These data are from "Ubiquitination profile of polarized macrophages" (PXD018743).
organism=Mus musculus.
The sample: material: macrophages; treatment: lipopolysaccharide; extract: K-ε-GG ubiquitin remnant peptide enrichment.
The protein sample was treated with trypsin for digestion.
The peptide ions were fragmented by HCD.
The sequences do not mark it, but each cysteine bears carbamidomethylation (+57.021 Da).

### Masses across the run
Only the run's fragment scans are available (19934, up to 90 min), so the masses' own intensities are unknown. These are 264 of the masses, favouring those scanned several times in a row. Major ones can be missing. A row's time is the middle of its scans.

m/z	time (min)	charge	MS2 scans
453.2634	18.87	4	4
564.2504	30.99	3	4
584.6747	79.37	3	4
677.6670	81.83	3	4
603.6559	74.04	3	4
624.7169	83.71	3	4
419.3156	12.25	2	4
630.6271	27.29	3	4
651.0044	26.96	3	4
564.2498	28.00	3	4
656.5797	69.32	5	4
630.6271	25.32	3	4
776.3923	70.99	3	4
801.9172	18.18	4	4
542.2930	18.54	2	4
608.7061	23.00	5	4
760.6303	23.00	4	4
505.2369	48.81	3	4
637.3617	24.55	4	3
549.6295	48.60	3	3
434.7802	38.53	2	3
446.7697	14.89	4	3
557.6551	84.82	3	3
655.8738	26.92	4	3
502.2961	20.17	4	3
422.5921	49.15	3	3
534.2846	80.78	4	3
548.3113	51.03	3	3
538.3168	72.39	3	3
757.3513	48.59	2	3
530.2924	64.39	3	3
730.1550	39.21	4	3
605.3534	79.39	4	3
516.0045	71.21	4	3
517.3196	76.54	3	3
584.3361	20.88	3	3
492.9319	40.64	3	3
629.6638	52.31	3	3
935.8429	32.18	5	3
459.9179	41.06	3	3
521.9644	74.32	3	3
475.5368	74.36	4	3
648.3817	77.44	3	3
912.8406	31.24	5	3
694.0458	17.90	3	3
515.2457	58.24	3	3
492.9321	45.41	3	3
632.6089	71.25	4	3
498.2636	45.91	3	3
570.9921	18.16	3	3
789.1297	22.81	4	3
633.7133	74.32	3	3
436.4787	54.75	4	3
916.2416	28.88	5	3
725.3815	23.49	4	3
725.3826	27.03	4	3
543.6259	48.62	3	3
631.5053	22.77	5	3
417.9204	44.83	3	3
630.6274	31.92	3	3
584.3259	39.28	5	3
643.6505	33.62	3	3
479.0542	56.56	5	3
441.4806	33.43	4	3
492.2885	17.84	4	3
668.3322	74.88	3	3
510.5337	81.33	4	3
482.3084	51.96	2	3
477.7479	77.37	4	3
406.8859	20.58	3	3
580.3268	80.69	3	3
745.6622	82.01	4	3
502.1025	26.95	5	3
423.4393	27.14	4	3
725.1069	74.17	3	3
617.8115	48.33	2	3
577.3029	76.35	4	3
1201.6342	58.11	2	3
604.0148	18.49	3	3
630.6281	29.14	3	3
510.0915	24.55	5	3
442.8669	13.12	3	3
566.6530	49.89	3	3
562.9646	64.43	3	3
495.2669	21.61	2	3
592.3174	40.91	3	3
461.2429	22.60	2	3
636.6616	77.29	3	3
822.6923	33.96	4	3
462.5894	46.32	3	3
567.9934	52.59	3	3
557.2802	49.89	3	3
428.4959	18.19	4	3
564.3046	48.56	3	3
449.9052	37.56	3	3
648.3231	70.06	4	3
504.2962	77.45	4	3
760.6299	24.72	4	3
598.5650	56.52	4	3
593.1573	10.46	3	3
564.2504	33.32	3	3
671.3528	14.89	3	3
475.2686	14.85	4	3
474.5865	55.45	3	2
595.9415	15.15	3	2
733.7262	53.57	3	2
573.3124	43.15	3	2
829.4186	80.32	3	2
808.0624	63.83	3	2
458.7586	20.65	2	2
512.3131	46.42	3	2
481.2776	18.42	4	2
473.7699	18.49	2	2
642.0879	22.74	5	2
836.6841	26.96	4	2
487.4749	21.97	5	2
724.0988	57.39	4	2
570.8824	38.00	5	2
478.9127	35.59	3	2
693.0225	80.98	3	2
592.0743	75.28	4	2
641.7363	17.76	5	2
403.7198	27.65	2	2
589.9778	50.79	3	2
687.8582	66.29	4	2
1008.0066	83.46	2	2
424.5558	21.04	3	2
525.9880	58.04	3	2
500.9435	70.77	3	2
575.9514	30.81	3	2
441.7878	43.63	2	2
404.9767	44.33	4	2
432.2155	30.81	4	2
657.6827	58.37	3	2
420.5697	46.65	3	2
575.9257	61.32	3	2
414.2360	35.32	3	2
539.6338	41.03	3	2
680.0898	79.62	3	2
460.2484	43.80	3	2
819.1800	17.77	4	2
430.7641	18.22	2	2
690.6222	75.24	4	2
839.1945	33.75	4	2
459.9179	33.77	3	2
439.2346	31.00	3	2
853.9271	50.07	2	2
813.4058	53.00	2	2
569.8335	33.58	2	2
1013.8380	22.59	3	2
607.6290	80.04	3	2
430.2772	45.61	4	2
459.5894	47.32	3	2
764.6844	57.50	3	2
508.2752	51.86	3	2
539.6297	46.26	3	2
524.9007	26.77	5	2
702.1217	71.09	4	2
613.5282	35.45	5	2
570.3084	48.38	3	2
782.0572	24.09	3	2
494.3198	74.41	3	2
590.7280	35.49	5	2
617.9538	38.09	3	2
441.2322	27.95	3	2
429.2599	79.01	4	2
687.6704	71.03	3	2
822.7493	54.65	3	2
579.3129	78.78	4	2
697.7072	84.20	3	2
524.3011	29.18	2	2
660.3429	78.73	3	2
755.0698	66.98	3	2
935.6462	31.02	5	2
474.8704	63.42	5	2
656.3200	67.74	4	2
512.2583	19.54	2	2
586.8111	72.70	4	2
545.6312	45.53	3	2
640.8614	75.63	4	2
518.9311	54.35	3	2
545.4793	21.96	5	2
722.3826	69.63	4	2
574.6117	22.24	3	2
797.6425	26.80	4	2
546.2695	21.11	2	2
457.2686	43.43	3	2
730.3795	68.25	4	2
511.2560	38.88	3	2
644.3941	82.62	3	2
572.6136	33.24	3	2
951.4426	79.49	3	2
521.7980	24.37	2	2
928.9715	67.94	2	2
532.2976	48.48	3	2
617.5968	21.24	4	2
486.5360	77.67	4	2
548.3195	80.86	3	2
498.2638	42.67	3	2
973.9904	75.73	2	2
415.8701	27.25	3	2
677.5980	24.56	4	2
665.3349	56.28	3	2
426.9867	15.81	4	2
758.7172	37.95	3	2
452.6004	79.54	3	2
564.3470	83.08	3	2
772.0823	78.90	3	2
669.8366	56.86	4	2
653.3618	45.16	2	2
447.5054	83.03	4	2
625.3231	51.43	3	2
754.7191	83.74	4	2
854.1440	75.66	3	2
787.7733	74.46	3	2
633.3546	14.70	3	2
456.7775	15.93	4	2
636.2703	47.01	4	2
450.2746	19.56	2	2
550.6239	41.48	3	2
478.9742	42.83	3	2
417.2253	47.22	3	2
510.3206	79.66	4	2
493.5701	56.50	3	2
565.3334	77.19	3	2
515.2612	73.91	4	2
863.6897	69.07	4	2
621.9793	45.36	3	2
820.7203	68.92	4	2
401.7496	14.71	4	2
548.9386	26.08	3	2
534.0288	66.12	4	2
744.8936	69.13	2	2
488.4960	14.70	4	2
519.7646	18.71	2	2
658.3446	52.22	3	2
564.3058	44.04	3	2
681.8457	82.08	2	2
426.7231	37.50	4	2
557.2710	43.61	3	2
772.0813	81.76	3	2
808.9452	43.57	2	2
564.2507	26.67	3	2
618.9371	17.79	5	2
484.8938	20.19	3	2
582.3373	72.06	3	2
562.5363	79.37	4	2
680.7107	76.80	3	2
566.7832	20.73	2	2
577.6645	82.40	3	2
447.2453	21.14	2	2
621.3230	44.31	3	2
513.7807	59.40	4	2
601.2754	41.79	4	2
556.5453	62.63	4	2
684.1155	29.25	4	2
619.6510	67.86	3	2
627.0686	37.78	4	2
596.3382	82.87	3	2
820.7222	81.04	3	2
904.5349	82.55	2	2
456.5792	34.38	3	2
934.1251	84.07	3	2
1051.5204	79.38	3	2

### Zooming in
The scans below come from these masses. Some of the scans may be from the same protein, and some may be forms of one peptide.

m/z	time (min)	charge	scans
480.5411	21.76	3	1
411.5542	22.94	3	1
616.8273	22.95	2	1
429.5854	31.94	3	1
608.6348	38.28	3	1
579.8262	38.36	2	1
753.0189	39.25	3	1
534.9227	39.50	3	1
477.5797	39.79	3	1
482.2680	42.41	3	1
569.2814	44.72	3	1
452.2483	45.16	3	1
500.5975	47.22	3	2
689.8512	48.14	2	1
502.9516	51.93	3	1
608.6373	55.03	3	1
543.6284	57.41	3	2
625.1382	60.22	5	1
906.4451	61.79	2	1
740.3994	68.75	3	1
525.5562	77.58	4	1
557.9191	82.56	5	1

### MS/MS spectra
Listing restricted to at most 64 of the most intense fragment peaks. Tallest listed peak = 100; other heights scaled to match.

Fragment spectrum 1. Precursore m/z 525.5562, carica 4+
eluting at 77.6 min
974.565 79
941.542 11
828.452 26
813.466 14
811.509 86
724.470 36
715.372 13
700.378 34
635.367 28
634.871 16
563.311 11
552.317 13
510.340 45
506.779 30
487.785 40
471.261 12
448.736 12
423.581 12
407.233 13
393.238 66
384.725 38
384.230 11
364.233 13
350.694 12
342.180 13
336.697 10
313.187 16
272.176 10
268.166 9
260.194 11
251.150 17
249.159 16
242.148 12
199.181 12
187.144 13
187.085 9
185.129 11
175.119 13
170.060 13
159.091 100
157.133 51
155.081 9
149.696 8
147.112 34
Peak assignments: y1 +K = 147.112, y2 +L = 260.194, y3^2 +L = 187.144, y4 +H = 510.340, y6 +TI = 724.470, y7 +S = 811.509, y8 +Y = 974.565, y8^2 = 487.785, b5 = 700.378, b5^2 = 350.694, b6 +I = 813.466, b6^2 = 407.233, b7^2 +Q = 471.261, b8^2 +A = 506.779, y11-H2O^2 = 634.871, y11-NH3^2 = 635.367, b5-NH3^2 = 342.180, int AI-CO = 157.133, int AI = 185.129, int IQ = 242.148, int IH = 251.150, int IQA = 313.187, int IHL = 364.233, Imm-W = 159.091
Hits:
1. KKQEWIQAIYSTIHLLK (confident)

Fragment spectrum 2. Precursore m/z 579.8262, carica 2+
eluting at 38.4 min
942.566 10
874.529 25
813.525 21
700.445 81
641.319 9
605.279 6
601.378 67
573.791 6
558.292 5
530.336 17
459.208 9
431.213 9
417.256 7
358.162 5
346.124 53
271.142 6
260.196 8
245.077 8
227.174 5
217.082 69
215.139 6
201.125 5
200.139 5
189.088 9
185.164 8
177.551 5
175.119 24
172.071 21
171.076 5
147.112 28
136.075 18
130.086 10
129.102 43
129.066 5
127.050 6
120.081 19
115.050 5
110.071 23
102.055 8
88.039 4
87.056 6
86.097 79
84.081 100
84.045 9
Peak assignments: y1 +R = 175.119, y2 +K[+114.0429] = 417.256, y3 +L = 530.336, y4 +A = 601.378, y5 +V = 700.445, y6 +I = 813.525, y7 +E = 942.566, b2 +TD = 217.082, b3 +E = 346.124, b4 +I = 459.208, a2 = 189.088, a4 = 431.213, int DE = 245.077, int DEI = 358.162, Imm-E-H2O = 84.045, Imm-L/I = 86.097, Imm-D = 88.039, Imm-E = 102.055
Hits:
1. TDEIVALK[+114.0429]R (confident)

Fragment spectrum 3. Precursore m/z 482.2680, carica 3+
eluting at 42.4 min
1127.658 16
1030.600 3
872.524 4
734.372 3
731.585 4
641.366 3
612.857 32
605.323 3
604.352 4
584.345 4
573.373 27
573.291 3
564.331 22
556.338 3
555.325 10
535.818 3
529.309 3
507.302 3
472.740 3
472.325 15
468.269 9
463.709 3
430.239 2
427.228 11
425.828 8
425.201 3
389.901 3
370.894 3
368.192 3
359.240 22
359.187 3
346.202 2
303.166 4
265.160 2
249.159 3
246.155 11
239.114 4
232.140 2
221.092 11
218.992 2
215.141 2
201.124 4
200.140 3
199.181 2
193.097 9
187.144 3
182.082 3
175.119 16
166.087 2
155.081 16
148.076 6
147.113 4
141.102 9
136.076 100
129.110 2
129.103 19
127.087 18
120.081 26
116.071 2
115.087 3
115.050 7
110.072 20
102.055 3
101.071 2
Peak assignments: y1 +R = 175.119, y2 +A = 246.155, y3 +I = 359.240, y4 +L = 472.325, y5 +T = 573.373, y7 +GK[+114.0429] = 872.524, y9 +GT = 1030.600, y10 +P = 1127.658, y10^2 = 564.331, y11^2 +P = 612.857, y12^2 +G = 641.366, b2 +YG = 221.092, y5-NH3 = 556.338, y10-H2O^2 = 555.325, a2 = 193.097, int GP-CO = 127.087, int GP = 155.081, int TL-CO = 187.144, int TL = 215.141, Imm-Y = 136.076
Hits:
1. YGPPGTGK[+114.0429]TLIAR (likely)
2. YGPPGTGK[+114.0429]TLLAR (unlikely)
I/L variants: identical fragment masses.

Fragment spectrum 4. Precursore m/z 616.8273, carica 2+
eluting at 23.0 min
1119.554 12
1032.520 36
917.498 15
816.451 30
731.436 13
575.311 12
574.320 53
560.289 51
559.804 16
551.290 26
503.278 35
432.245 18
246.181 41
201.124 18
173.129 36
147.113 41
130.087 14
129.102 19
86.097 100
Peak assignments: y1 +K = 147.113, y2 +V = 246.181, y4 +GE = 432.245, y5 +A = 503.278, y6 +A = 574.320, y7 +K[+114.0429] = 816.451, y8 +T = 917.498, y9 +D = 1032.520, y10 +S = 1119.554, y10^2 = 560.289, b2 +LS = 201.124, y1-H2O = 129.102, y1-NH3 = 130.087, y10-H2O^2 = 551.290, a2 = 173.129, Imm-L/I = 86.097
Hits:
1. LSDTK[+114.0429]AAGEVK (confident)

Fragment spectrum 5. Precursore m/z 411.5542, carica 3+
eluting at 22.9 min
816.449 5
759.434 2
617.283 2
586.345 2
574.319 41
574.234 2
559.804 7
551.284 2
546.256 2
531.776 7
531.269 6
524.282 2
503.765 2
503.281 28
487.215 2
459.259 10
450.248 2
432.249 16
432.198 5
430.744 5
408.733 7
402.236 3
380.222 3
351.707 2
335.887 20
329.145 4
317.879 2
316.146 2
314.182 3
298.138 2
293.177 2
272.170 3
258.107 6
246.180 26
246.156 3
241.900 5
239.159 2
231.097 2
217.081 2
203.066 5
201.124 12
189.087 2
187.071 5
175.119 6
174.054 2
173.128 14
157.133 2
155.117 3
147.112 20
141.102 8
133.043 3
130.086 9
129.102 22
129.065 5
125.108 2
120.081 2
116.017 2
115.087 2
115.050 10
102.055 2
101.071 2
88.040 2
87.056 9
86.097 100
Same neutral mass as scan 4, in a different charge state and at about the same time. Shared peaks include scan 4's b2, y1, y2, y4, y5, y6 and y7.
Peak assignments: y1 +K = 147.112, y2 +V = 246.180, y4 +GE = 432.249, y5 +A = 503.281, y6 +A = 574.319, y7 +K[+114.0429] = 816.449, y7^2 = 408.733, y8^2 +T = 459.259, b2 +LS = 201.124, b3 +D = 316.146, y1-H2O = 129.102, y1-NH3 = 130.086, y8-H2O^2 = 450.248, y10-H2O^2 = 551.284, b3-H2O = 298.138, a2 = 173.128, int AG-CO = 101.071, int AG = 129.065, int GE = 187.071, int DT-CO = 189.087, int SD = 203.066, int DT = 217.081, int AGE = 258.107, int K[+114.0429]A = 314.182, int AAGE = 329.145, Imm-L/I = 86.097, Imm-D = 88.040, Imm-E = 102.055
Hits:
1. LSDTK[+114.0429]AAGEVK (confident)

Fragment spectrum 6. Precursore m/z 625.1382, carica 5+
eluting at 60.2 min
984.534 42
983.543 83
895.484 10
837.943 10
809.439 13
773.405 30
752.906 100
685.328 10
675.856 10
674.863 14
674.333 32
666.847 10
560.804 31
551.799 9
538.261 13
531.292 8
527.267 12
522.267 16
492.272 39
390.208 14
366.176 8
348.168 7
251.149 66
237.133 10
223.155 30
Peak assignments: y3 +TNR = 390.208, y4 +H = 527.267, y5 +F = 674.333, y6 +V = 773.405, y8 +PL = 983.543, y8^2 = 492.272, y9^2 +H = 560.804, y11^2 +EV = 674.863, y16^2 = 895.484, b2 +HL = 251.149, b5 +TGE = 538.261, b6 +F = 685.328, b11^2 = 666.847, b14^2 +ATL = 809.439, b15^2 +G = 837.943, y9-H2O^2 = 551.799, a2 = 223.155, int VH = 237.133, int EVH-H2O = 348.168, int EVH = 366.176
Hits:
1. HLTGEFEKKYVATLGVEVHPLVFHTNR (confident)

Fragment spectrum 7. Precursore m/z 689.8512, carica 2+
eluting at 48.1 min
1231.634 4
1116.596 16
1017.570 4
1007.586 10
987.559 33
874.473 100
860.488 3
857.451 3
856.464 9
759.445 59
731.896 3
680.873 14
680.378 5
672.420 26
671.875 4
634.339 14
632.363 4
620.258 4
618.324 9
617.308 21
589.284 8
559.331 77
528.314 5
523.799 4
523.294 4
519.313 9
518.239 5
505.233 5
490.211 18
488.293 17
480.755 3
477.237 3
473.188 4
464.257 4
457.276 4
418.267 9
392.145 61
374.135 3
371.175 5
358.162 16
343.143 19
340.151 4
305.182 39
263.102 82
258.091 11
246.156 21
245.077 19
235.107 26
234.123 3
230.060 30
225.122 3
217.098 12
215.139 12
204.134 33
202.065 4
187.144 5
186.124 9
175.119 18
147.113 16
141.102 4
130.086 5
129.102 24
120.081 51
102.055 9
Peak assignments: y1 +R = 175.119, y2 +A = 246.156, y3 +K[+114.0429] = 488.293, y4 +A = 559.331, y5 +I = 672.420, y6 +S = 759.445, y7 +D = 874.473, y8 +L = 987.559, y9 +E = 1116.596, y10 +D = 1231.634, b2 +FD = 263.102, b3 +E = 392.145, b4 +L = 505.233, b5 +D = 620.258, y7-H2O = 856.464, y7-NH3 = 857.451, b3-H2O = 374.135, a2 = 235.107, a4 = 477.237, int DE = 245.077, int DEL-H2O = 340.151, int DEL = 358.162, int DELD = 473.188, Imm-E = 102.055, Imm-F = 120.081
Hits:
1. FDELDSIAK[+114.0429]AR (confident)

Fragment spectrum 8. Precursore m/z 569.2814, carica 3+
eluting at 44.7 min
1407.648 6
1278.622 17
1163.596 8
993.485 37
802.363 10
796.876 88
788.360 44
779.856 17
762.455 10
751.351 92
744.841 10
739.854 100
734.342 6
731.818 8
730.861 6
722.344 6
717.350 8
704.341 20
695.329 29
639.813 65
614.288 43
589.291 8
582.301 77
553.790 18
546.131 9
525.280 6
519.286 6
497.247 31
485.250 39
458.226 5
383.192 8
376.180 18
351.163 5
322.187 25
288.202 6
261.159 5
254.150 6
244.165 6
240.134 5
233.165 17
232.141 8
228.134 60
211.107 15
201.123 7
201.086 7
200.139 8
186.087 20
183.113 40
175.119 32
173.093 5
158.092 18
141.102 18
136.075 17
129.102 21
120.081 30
Peak assignments: y1 +R = 175.119, y2 +F = 322.187, y3 +Y = 485.250, y4 +E = 614.288, y5 +H = 751.351, y5^2 = 376.180, y6 +K[+114.0429] = 993.485, y6^2 = 497.247, y7^2 +L = 553.790, y8 +G = 1163.596, y8^2 = 582.301, y9 +D = 1278.622, y9^2 = 639.813, y10^2 +E = 704.341, y11^2 +A = 739.854, y12^2 +N = 796.876, b2 +IN = 228.134, y1-NH3 = 158.092, y12-NH3^2 = 788.360, b2-NH3 = 211.107, b7-H2O = 695.329, a2 = 200.139, int AE-CO = 173.093, int NA = 186.087, int AE = 201.086, Imm-F = 120.081, Imm-Y = 136.075
Hits:
1. INAEDGLK[+114.0429]HEYFR (confident)

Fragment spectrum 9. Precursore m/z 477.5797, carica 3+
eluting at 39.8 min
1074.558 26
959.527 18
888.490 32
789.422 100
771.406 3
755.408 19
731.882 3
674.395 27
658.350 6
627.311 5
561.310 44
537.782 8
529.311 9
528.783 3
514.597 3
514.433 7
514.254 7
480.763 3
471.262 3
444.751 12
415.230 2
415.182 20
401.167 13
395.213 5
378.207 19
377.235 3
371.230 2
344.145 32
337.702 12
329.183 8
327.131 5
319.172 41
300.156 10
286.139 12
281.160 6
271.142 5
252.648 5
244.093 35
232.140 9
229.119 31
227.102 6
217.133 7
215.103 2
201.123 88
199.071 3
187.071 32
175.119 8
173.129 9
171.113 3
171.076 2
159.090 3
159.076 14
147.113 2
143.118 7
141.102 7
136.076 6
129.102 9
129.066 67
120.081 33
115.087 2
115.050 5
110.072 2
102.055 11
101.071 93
Peak assignments: y1 +R = 175.119, y2 +G = 232.140, y3 +S = 319.172, y4 +K[+114.0429] = 561.310, y4^2 = 281.160, y5 +I = 674.395, y5^2 = 337.702, y6 +D = 789.422, y6^2 = 395.213, y7 +V = 888.490, y7^2 = 444.751, y8 +A = 959.527, y9 +D = 1074.558, y9^2 = 537.782, b2 +GA = 129.066, b3 +D = 244.093, y6-H2O = 771.406, y8-H2O^2 = 471.262, a2 = 101.071, int AV-CO = 143.118, int AD-CO = 159.076, int AV = 171.113, int AD = 187.071, int DI-CO = 201.123, int VD = 215.103, int DI = 229.119, int DAV = 286.139, int ADI = 300.156, int DID = 344.145, int DAVD = 401.167, int ADID = 415.182
Hits:
1. GADIDAVDIK[+114.0429]SGR (confident)

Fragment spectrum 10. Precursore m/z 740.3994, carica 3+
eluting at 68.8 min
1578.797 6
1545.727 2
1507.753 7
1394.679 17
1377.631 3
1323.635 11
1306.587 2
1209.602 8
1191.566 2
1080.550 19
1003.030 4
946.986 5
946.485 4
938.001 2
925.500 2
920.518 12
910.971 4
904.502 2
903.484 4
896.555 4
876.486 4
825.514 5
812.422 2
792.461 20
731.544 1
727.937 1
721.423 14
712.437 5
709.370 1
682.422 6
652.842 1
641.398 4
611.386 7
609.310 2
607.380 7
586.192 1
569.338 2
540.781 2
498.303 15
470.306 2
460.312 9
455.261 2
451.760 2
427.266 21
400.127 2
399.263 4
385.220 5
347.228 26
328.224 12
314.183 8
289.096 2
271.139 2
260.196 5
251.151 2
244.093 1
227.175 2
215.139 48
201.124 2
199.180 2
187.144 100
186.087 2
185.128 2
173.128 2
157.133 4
Peak assignments: y2 +IK = 260.196, y3 +S = 347.228, y4 +I = 460.312, y5 +F = 607.380, y6 +N = 721.423, y7 +A = 792.461, y8 +Q = 920.518, y9 +C = 1080.550, y9^2 = 540.781, y10 +E = 1209.602, y11 +N = 1323.635, y12 +A = 1394.679, y13 +I = 1507.753, y14 +A = 1578.797, y15^2 +K[+114.0429] = 910.971, y16^2 +A = 946.485, y17^2 +L = 1003.030, b2 +TL = 215.139, b3 +L = 328.224, b4 +A = 399.263, b5 +K[+114.0429] = 641.398, b6 +A = 712.437, b7 +I = 825.514, b8 +A = 896.555, y8-NH3 = 903.484, y8-H2O^2 = 451.760, y10-H2O = 1191.566, y12-NH3 = 1377.631, a2 = 187.144, int LA-CO = 157.133, int IS-CO = 173.128, int LA = 185.128, int AN = 186.087, int LL-CO = 199.180, int IS = 201.124, int LL = 227.175, int NE = 244.093, int CQ = 289.096, int AK[+114.0429] = 314.183, int AK[+114.0429]A = 385.220, int LAK[+114.0429] = 427.266, int LAK[+114.0429]A = 498.303, y16^2 isotope = 946.986
Hits:
1. TLLAK[+114.0429]AIANECQANFISIK (confident)

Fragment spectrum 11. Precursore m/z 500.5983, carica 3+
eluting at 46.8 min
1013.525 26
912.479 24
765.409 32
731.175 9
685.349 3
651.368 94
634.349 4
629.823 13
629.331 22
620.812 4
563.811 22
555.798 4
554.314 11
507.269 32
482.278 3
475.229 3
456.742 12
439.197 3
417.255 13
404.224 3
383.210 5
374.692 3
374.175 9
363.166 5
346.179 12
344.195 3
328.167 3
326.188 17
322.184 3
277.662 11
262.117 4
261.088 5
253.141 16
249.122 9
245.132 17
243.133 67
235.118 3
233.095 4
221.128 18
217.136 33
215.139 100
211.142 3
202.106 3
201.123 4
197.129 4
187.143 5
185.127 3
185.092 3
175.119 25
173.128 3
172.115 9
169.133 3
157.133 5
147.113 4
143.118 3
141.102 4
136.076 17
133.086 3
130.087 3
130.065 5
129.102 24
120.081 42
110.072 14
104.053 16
Peak assignments: y1 +R = 175.119, y2 +K[+114.0429] = 417.255, y3 +H = 554.314, y3^2 = 277.662, y4 +P = 651.368, y4^2 = 326.188, y5 +N = 765.409, y5^2 = 383.210, y6 +F = 912.479, y6^2 = 456.742, y7 +T = 1013.525, y7^2 = 507.269, y8^2 +L = 563.811, y9^2 +M = 629.331, b2 +LE = 243.133, b3 +M = 374.175, y4-NH3 = 634.349, y5-NH3^2 = 374.692, y9-NH3^2 = 620.812, a2 = 215.139, a3 = 346.179, int ML-CO = 217.136, int TF-CO = 221.128, int EM-CO = 233.095, int PH = 235.118, int ML = 245.132, int TF = 249.122, int EM = 261.088, int FN = 262.117, int TFN = 363.166, Imm-M = 104.053, Imm-H = 110.072, Imm-F = 120.081
Hits:
1. LEMLTFNPHK[+114.0429]R (confident)

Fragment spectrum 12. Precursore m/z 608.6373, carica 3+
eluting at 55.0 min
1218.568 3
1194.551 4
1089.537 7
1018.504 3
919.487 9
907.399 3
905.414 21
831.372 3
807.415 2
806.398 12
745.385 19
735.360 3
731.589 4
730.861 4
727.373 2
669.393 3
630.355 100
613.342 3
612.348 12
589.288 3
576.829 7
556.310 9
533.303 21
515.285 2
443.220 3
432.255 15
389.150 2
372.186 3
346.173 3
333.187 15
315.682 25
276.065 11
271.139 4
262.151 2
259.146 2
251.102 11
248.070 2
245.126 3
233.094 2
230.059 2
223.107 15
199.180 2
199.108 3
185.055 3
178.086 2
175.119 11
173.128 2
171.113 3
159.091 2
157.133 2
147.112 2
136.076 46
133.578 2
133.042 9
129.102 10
Peak assignments: y1 +R = 175.119, y2 +S = 262.151, y3 +A = 333.187, y4 +V = 432.255, y5 +T = 533.303, y6 +P = 630.355, y6^2 = 315.682, y7 +D = 745.385, y8 +C = 905.414, y9 +L = 1018.504, y10 +A = 1089.537, y11 +E = 1218.568, y12^2 +K[+114.0429] = 730.861, b2 +YS = 251.102, b5 +LK[+114.0429]E = 735.360, b6 +A = 806.398, b7 +L = 919.487, b9 +CD = 1194.551, y2-NH3 = 245.126, y6-H2O = 612.348, y7-H2O = 727.373, b2-H2O = 233.094, b3-H2O = 346.173, a2 = 223.107, int VA = 171.113, int PT = 199.108, int CD-CO = 248.070, int CD = 276.065, int K[+114.0429]E = 372.186, int LCD = 389.150, int LK[+114.0429]EA = 556.310, Imm-C(cam) = 133.042, Imm-Y = 136.076
Hits:
1. YSLK[+114.0429]EALCDPTVASR (confident)

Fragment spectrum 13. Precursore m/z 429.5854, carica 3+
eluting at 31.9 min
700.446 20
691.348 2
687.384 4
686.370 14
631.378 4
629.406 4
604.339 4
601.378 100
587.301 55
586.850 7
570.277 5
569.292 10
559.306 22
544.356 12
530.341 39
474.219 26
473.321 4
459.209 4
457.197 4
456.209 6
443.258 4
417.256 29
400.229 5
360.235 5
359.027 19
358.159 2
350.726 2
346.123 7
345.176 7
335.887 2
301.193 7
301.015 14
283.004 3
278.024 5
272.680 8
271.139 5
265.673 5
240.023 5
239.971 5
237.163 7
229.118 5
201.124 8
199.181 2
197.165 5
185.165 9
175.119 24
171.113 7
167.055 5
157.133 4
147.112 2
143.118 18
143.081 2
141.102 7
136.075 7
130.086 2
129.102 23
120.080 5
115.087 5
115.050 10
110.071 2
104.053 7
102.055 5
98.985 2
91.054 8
Relative to scan 2, this peptide measures about 128.10 Da heavier. The peaks in common include scan 2's y1, y2, y3, y4 and y5. Moved by the same mass: that scan's b2 to 345.176 (b3 here), b3 to 474.219 (b4 here), b4 to 587.301 (b5 here).
Peak assignments: y1 +R = 175.119, y2 +K[+114.0429] = 417.256, y3 +L = 530.341, y3^2 = 265.673, y4 +A = 601.378, y4^2 = 301.193, y5 +V = 700.446, y5^2 = 350.726, b3 +KTD = 345.176, b4 +E = 474.219, b5 +I = 587.301, b6 +V = 686.370, y2-NH3 = 400.229, b4-H2O = 456.209, b4-NH3 = 457.197, b5-H2O = 569.292, b5-NH3 = 570.277, a5 = 559.306, int VA-CO = 143.118, int VA = 171.113, int TDE = 346.123, int DEI = 358.159, int TDEI = 459.209, Imm-E = 102.055
Hits:
1. KTDEIVALK[+114.0429]R (confident)

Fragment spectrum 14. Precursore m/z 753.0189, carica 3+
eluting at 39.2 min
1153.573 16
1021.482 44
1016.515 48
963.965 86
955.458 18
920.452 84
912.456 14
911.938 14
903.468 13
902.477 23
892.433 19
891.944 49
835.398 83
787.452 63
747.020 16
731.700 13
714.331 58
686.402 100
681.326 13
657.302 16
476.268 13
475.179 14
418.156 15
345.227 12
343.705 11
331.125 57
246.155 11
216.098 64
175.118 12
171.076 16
Peak assignments: y1 +R = 175.118, y2 +A = 246.155, y3 +V = 345.227, y4 +M = 476.268, y6 +PL = 686.402, y6^2 = 343.705, y7 +T = 787.452, y8 +D = 902.477, y9 +N = 1016.515, y10 +H = 1153.573, y11^2 +C = 657.302, y12^2 +N = 714.331, y13^2 +K[+114.0429] = 835.398, y14^2 +L = 891.944, y15^2 +G = 920.452, y16^2 +S = 963.965, y17^2 +D = 1021.482, y17^3 = 681.326, b3 +SGA = 216.098, b4 +D = 331.125, b5 +S = 418.156, b6 +G = 475.179, y15-NH3^2 = 911.938, y16-NH3^2 = 955.458, precursor-H2O^3 = 747.020
Hits:
1. SGADSGLK[+114.0429]NCHNDTPLMVAR (confident)

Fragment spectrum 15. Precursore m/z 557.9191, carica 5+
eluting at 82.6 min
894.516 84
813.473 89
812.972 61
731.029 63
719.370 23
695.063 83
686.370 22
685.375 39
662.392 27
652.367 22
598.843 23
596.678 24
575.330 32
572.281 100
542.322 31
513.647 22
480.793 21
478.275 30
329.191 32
Peak assignments: y4 = 478.275, y5 +P = 575.330, y7 +GS = 719.370, y9^2 +KL = 480.793, y12^2 +HLL = 662.392, y15^2 +STI = 812.972, y15^3 = 542.322, y16^2 +Y = 894.516, y16^3 = 596.678, b4 = 572.281, b5 +I = 685.375, y15^2 isotope = 813.473
Hits:
1. KQEWIQAIYSTIHLLKLGSPPPHK with an M+1 precursor (probable)

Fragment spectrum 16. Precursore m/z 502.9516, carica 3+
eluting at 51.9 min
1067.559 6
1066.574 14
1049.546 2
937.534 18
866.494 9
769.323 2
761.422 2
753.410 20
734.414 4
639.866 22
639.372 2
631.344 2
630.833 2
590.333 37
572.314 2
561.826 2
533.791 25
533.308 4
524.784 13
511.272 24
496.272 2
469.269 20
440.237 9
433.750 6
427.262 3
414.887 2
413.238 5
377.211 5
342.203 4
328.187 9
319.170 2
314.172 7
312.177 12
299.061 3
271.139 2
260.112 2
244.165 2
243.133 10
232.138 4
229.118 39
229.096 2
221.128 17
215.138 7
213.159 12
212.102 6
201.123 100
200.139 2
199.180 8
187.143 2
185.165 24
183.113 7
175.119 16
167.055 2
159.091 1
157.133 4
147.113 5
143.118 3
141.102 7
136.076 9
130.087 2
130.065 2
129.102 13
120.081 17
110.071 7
Peak assignments: y1 +R = 175.119, y2 +H = 312.177, y3 +Q = 440.237, y4 +A = 511.272, y5 +K[+114.0429] = 753.410, y5^2 = 377.211, y6 +L = 866.494, y6^2 = 433.750, y7 +A = 937.534, y7^2 = 469.269, y8 +E = 1066.574, y8^2 = 533.791, y9^2 +I = 590.333, y10^2 +V = 639.866, b2 +DL = 229.118, b3 +V = 328.187, y8-NH3 = 1049.546, y8-H2O^2 = 524.784, a2 = 201.123, int LV-CO = 185.165, int LV = 213.159, int IE-CO = 215.138, int IE = 243.133, int IEA = 314.172, int VIE = 342.203, int VIEA = 413.238, int ALK[+114.0429] = 427.262, Imm-H = 110.071
Hits:
1. DLVIEALK[+114.0429]AQHR (confident)

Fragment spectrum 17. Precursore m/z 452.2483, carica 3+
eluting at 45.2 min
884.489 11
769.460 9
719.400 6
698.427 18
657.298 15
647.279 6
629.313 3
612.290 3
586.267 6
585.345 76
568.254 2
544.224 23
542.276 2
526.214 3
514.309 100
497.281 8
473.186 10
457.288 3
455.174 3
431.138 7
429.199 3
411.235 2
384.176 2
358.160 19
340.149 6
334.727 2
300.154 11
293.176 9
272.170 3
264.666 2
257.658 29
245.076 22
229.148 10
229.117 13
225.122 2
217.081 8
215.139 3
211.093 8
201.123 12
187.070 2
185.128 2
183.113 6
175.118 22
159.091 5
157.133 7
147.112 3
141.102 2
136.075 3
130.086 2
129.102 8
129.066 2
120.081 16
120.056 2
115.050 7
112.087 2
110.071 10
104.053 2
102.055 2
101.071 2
Peak assignments: y1 +R = 175.118, y3 +PK[+114.0429] = 514.309, y3^2 = 257.658, y4 +A = 585.345, y4^2 = 293.176, y5 +I = 698.427, y6 +A = 769.460, y7 +D = 884.489, b2 +ID = 229.117, b3 +E = 358.160, b5 +LD = 586.267, b6 +A = 657.298, y3-NH3 = 497.281, b3-H2O = 340.149, b5-H2O = 568.254, a2 = 201.123, a6 = 629.313, int AI-CO = 157.133, int AI = 185.128, int DA = 187.070, int DE-CO = 217.081, int DE = 245.076, int LDA = 300.154, int APK[+114.0429] = 411.235, int ELDA = 429.199, int DELD = 473.186, Imm-E = 102.055, Imm-R-NH3 = 112.087
Hits:
1. IDELDAIAPK[+114.0429]R (confident)

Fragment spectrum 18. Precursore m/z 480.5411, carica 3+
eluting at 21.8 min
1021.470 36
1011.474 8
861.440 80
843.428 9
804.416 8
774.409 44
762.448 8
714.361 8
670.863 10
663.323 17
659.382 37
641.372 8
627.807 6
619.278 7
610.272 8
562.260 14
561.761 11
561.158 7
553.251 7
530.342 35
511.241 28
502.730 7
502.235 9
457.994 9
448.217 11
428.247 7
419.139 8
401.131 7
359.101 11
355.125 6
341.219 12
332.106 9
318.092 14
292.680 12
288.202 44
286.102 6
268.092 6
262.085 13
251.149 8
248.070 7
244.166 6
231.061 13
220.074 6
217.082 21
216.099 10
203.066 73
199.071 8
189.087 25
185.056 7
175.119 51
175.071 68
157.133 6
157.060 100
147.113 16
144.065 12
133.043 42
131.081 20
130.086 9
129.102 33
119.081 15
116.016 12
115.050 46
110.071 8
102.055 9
Peak assignments: y1 +R = 175.119, y2 +I = 288.202, y3 +K[+114.0429] = 530.342, y4 +E = 659.382, y5 +D = 774.409, y6 +S = 861.440, y7 +C = 1021.470, y7^2 = 511.241, y8^2 +T = 561.761, y9^2 +D = 619.278, b2 +SD = 203.066, b3 +D = 318.092, b4 +T = 419.139, y4-H2O = 641.372, y6-H2O = 843.428, y7-H2O^2 = 502.235, y7-NH3^2 = 502.730, y8-NH3^2 = 553.251, y9-H2O^2 = 610.272, b2-H2O = 185.056, b4-H2O = 401.131, b5-H2O = 561.158, a2 = 175.071, int DT-CO = 189.087, int DT-H2O = 199.071, int DT = 217.082, int CS-CO = 220.074, int DD = 231.061, int CS = 248.070, int TC = 262.085, int DDT = 332.106, Imm-E = 102.055, Imm-C(cam) = 133.043, y8^2 isotope = 562.260
Hits:
1. SDDTCSDEK[+114.0429]IR (confident)

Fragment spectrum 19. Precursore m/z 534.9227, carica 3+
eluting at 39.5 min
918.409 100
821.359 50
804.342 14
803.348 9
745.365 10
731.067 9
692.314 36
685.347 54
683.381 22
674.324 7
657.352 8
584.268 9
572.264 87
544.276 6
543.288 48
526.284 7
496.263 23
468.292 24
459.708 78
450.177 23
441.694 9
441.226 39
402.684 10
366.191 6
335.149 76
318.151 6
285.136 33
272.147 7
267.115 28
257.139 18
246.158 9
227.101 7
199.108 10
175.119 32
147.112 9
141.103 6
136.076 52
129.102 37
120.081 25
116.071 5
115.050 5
Peak assignments: y1 +R = 175.119, y2 +C = 335.149, y3 +D = 450.177, y4 +K[+114.0429] = 692.314, y5 +E = 821.359, y6 +P = 918.409, y6^2 = 459.708, b2 +HF = 285.136, b4 +VG = 441.226, b5 +M = 572.264, b6 +L = 685.347, y5-H2O = 803.348, b3-H2O = 366.191, a2 = 257.139, a6 = 657.352, int PE-CO = 199.108, int PE = 227.101, int PEK[+114.0429]D = 584.268, Imm-F = 120.081
Hits:
1. HFVGMLPEK[+114.0429]DCR (confident)

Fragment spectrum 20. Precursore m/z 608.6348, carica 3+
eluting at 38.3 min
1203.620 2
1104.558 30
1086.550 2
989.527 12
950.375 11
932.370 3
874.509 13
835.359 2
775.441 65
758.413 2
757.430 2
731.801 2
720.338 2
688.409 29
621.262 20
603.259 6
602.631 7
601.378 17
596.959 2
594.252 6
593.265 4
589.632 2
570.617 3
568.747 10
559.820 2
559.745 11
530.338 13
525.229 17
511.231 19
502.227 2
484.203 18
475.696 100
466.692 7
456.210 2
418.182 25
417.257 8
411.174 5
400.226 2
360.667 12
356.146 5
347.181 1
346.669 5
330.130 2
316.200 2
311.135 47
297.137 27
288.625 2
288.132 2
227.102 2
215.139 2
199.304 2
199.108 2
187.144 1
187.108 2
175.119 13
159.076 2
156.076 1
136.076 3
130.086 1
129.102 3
Peak assignments: no assignments
Hits: unassigned

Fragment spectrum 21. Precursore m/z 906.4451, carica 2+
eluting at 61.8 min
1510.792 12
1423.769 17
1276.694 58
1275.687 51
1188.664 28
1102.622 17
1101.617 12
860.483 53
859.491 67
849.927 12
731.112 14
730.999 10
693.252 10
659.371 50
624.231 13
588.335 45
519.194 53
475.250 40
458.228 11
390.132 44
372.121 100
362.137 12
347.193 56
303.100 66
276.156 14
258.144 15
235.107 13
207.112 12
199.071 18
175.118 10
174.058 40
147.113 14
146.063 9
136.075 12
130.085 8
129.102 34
Peak assignments: y1 +K = 147.113, y2 +E = 276.156, y3 +A = 347.193, y4 +Q = 475.250, y5 +L = 588.335, y6 +A = 659.371, y8 +SL = 859.491, y9 +K[+114.0429] = 1101.617, y10 +S = 1188.664, y11 +S = 1275.687, b1 +[+42.0106]-M = 174.058, b2 +E = 303.100, b3 +S = 390.132, b5 +FS = 624.231, y1-H2O = 129.102, y1-NH3 = 130.085, y2-H2O = 258.144, y4-NH3 = 458.228, b3-H2O = 372.121, b4-H2O = 519.194, b6-H2O = 693.252, a1 = 146.063, a3 = 362.137, int SF-CO = 207.112, int SF = 235.107, y11 isotope = 1276.694
Hits:
1. [+42.0106]-MESFSSK[+114.0429]SLALQAEK (confident)

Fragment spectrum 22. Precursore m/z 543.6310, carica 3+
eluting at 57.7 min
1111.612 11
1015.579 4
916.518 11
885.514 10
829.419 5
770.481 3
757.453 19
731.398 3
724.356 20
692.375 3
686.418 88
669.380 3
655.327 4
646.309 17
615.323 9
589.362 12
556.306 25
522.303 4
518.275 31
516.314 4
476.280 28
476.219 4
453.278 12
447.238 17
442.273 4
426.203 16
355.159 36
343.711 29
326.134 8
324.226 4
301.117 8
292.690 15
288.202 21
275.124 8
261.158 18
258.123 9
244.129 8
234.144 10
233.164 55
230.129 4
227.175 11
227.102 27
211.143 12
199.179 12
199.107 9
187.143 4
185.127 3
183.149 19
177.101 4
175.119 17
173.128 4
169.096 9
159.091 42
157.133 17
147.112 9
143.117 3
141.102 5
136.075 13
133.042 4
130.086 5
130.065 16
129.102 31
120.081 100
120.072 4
Peak assignments: y1 +K = 147.112, y2 +S = 234.144, y3 +K[+114.0429] = 476.280, y4 +L = 589.362, y5 +P = 686.418, y5^2 = 343.711, y6 +A = 757.453, y7 +Q = 885.514, y9 +PE = 1111.612, y9^2 = 556.306, b2 +FL = 261.158, b3 +W = 447.238, b4 +A = 518.275, b5 +P = 615.323, y1-H2O = 129.102, y1-NH3 = 130.086, y3-NH3^2 = 230.129, a2 = 233.164, int AP-CO = 141.102, int AP = 169.096, int PL-CO = 183.149, int PE-CO = 199.107, int PL = 211.143, int PE = 227.102, int WA = 258.123, int PEQ = 355.159, int PLK[+114.0429] = 453.278, Imm-F = 120.081, Imm-W = 159.091
Hits:
1. FLWAPEQAPLK[+114.0429]SK (confident)

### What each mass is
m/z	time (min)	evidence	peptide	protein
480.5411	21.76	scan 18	SDDTCSDEK[+114.0429]IR	Vcp
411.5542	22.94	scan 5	LSDTK[+114.0429]AAGEVK	Pelo
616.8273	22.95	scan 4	LSDTK[+114.0429]AAGEVK	Pelo
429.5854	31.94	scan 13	KTDEIVALK[+114.0429]R	Cdk11b
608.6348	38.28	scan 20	no label	-
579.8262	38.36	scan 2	TDEIVALK[+114.0429]R	Cdk11b
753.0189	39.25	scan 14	SGADSGLK[+114.0429]NCHNDTPLMVAR	Bcl3
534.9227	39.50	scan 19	HFVGMLPEK[+114.0429]DCR	Dstn
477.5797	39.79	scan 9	GADIDAVDIK[+114.0429]SGR	Bcl3
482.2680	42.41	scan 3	YGPPGTGK[+114.0429]TLIAR (I or L uncertain)	Vcp (or a close relative)
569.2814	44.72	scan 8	INAEDGLK[+114.0429]HEYFR	Cdk11b
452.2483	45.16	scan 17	IDELDAIAPK[+114.0429]R	Vcp
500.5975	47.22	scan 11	LEMLTFNPHK[+114.0429]R	Cdk4
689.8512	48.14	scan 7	FDELDSIAK[+114.0429]AR	Vcp
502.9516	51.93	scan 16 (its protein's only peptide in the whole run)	DLVIEALK[+114.0429]AQHR	Cttnbp2nl (rests on one peptide)
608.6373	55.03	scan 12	YSLK[+114.0429]EALCDPTVASR	Pelo
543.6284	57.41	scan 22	FLWAPEQAPLK[+114.0429]SK	Dstn
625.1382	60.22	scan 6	HLTGEFEKKYVATLGVEVHPLVFHTNR	Ran
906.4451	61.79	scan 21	[+42.0106]-MESFSSK[+114.0429]SLALQAEK	Tnfaip8l2
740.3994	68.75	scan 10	TLLAK[+114.0429]AIANECQANFISIK	Vcp
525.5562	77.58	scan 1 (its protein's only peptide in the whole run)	KKQEWIQAIYSTIHLLK	Swap70 (rests on one peptide)
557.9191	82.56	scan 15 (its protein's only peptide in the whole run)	KQEWIQAIYSTIHLLKLGSPPPHK with an M+1 precursor	Swap70 (rests on one peptide)

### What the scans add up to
- Scans 1 and 15: 2 peptides of Switch-associated protein 70 (Swap70, Q6A028). These scans cover residues 293-317 of its 585 residues.
- Scans 2, 8 and 13: 3 peptides of Cyclin-dependent kinase 11B (Cdk11b, P24788). These scans cover residues 448-457 and 701-713 of its 784 residues.
- Scans 3, 7, 10, 17 and 18: 5 peptides of Transitional endoplasmic reticulum ATPase (Vcp, Q01853). These scans cover residues 73-83, 244-256, 303-313, 525-543 and 576-586 of its 806 residues. 1 of the peptides could also come from a close relative.
- Scans 4, 5 and 12: 2 peptides of Protein pelota homolog (Pelo, Q80X73). These scans cover residues 251-276 of its 385 residues.
- Scans 9 and 14: 2 peptides of B-cell lymphoma 3 protein homolog (Bcl3, Q9Z2F6). These scans cover residues 260-272 and 326-345 of its 448 residues.
- Scans 19 and 22: 2 peptides of Destrin (Dstn, Q9R0P5). These scans cover residues 70-81 and 102-114 of its 165 residues.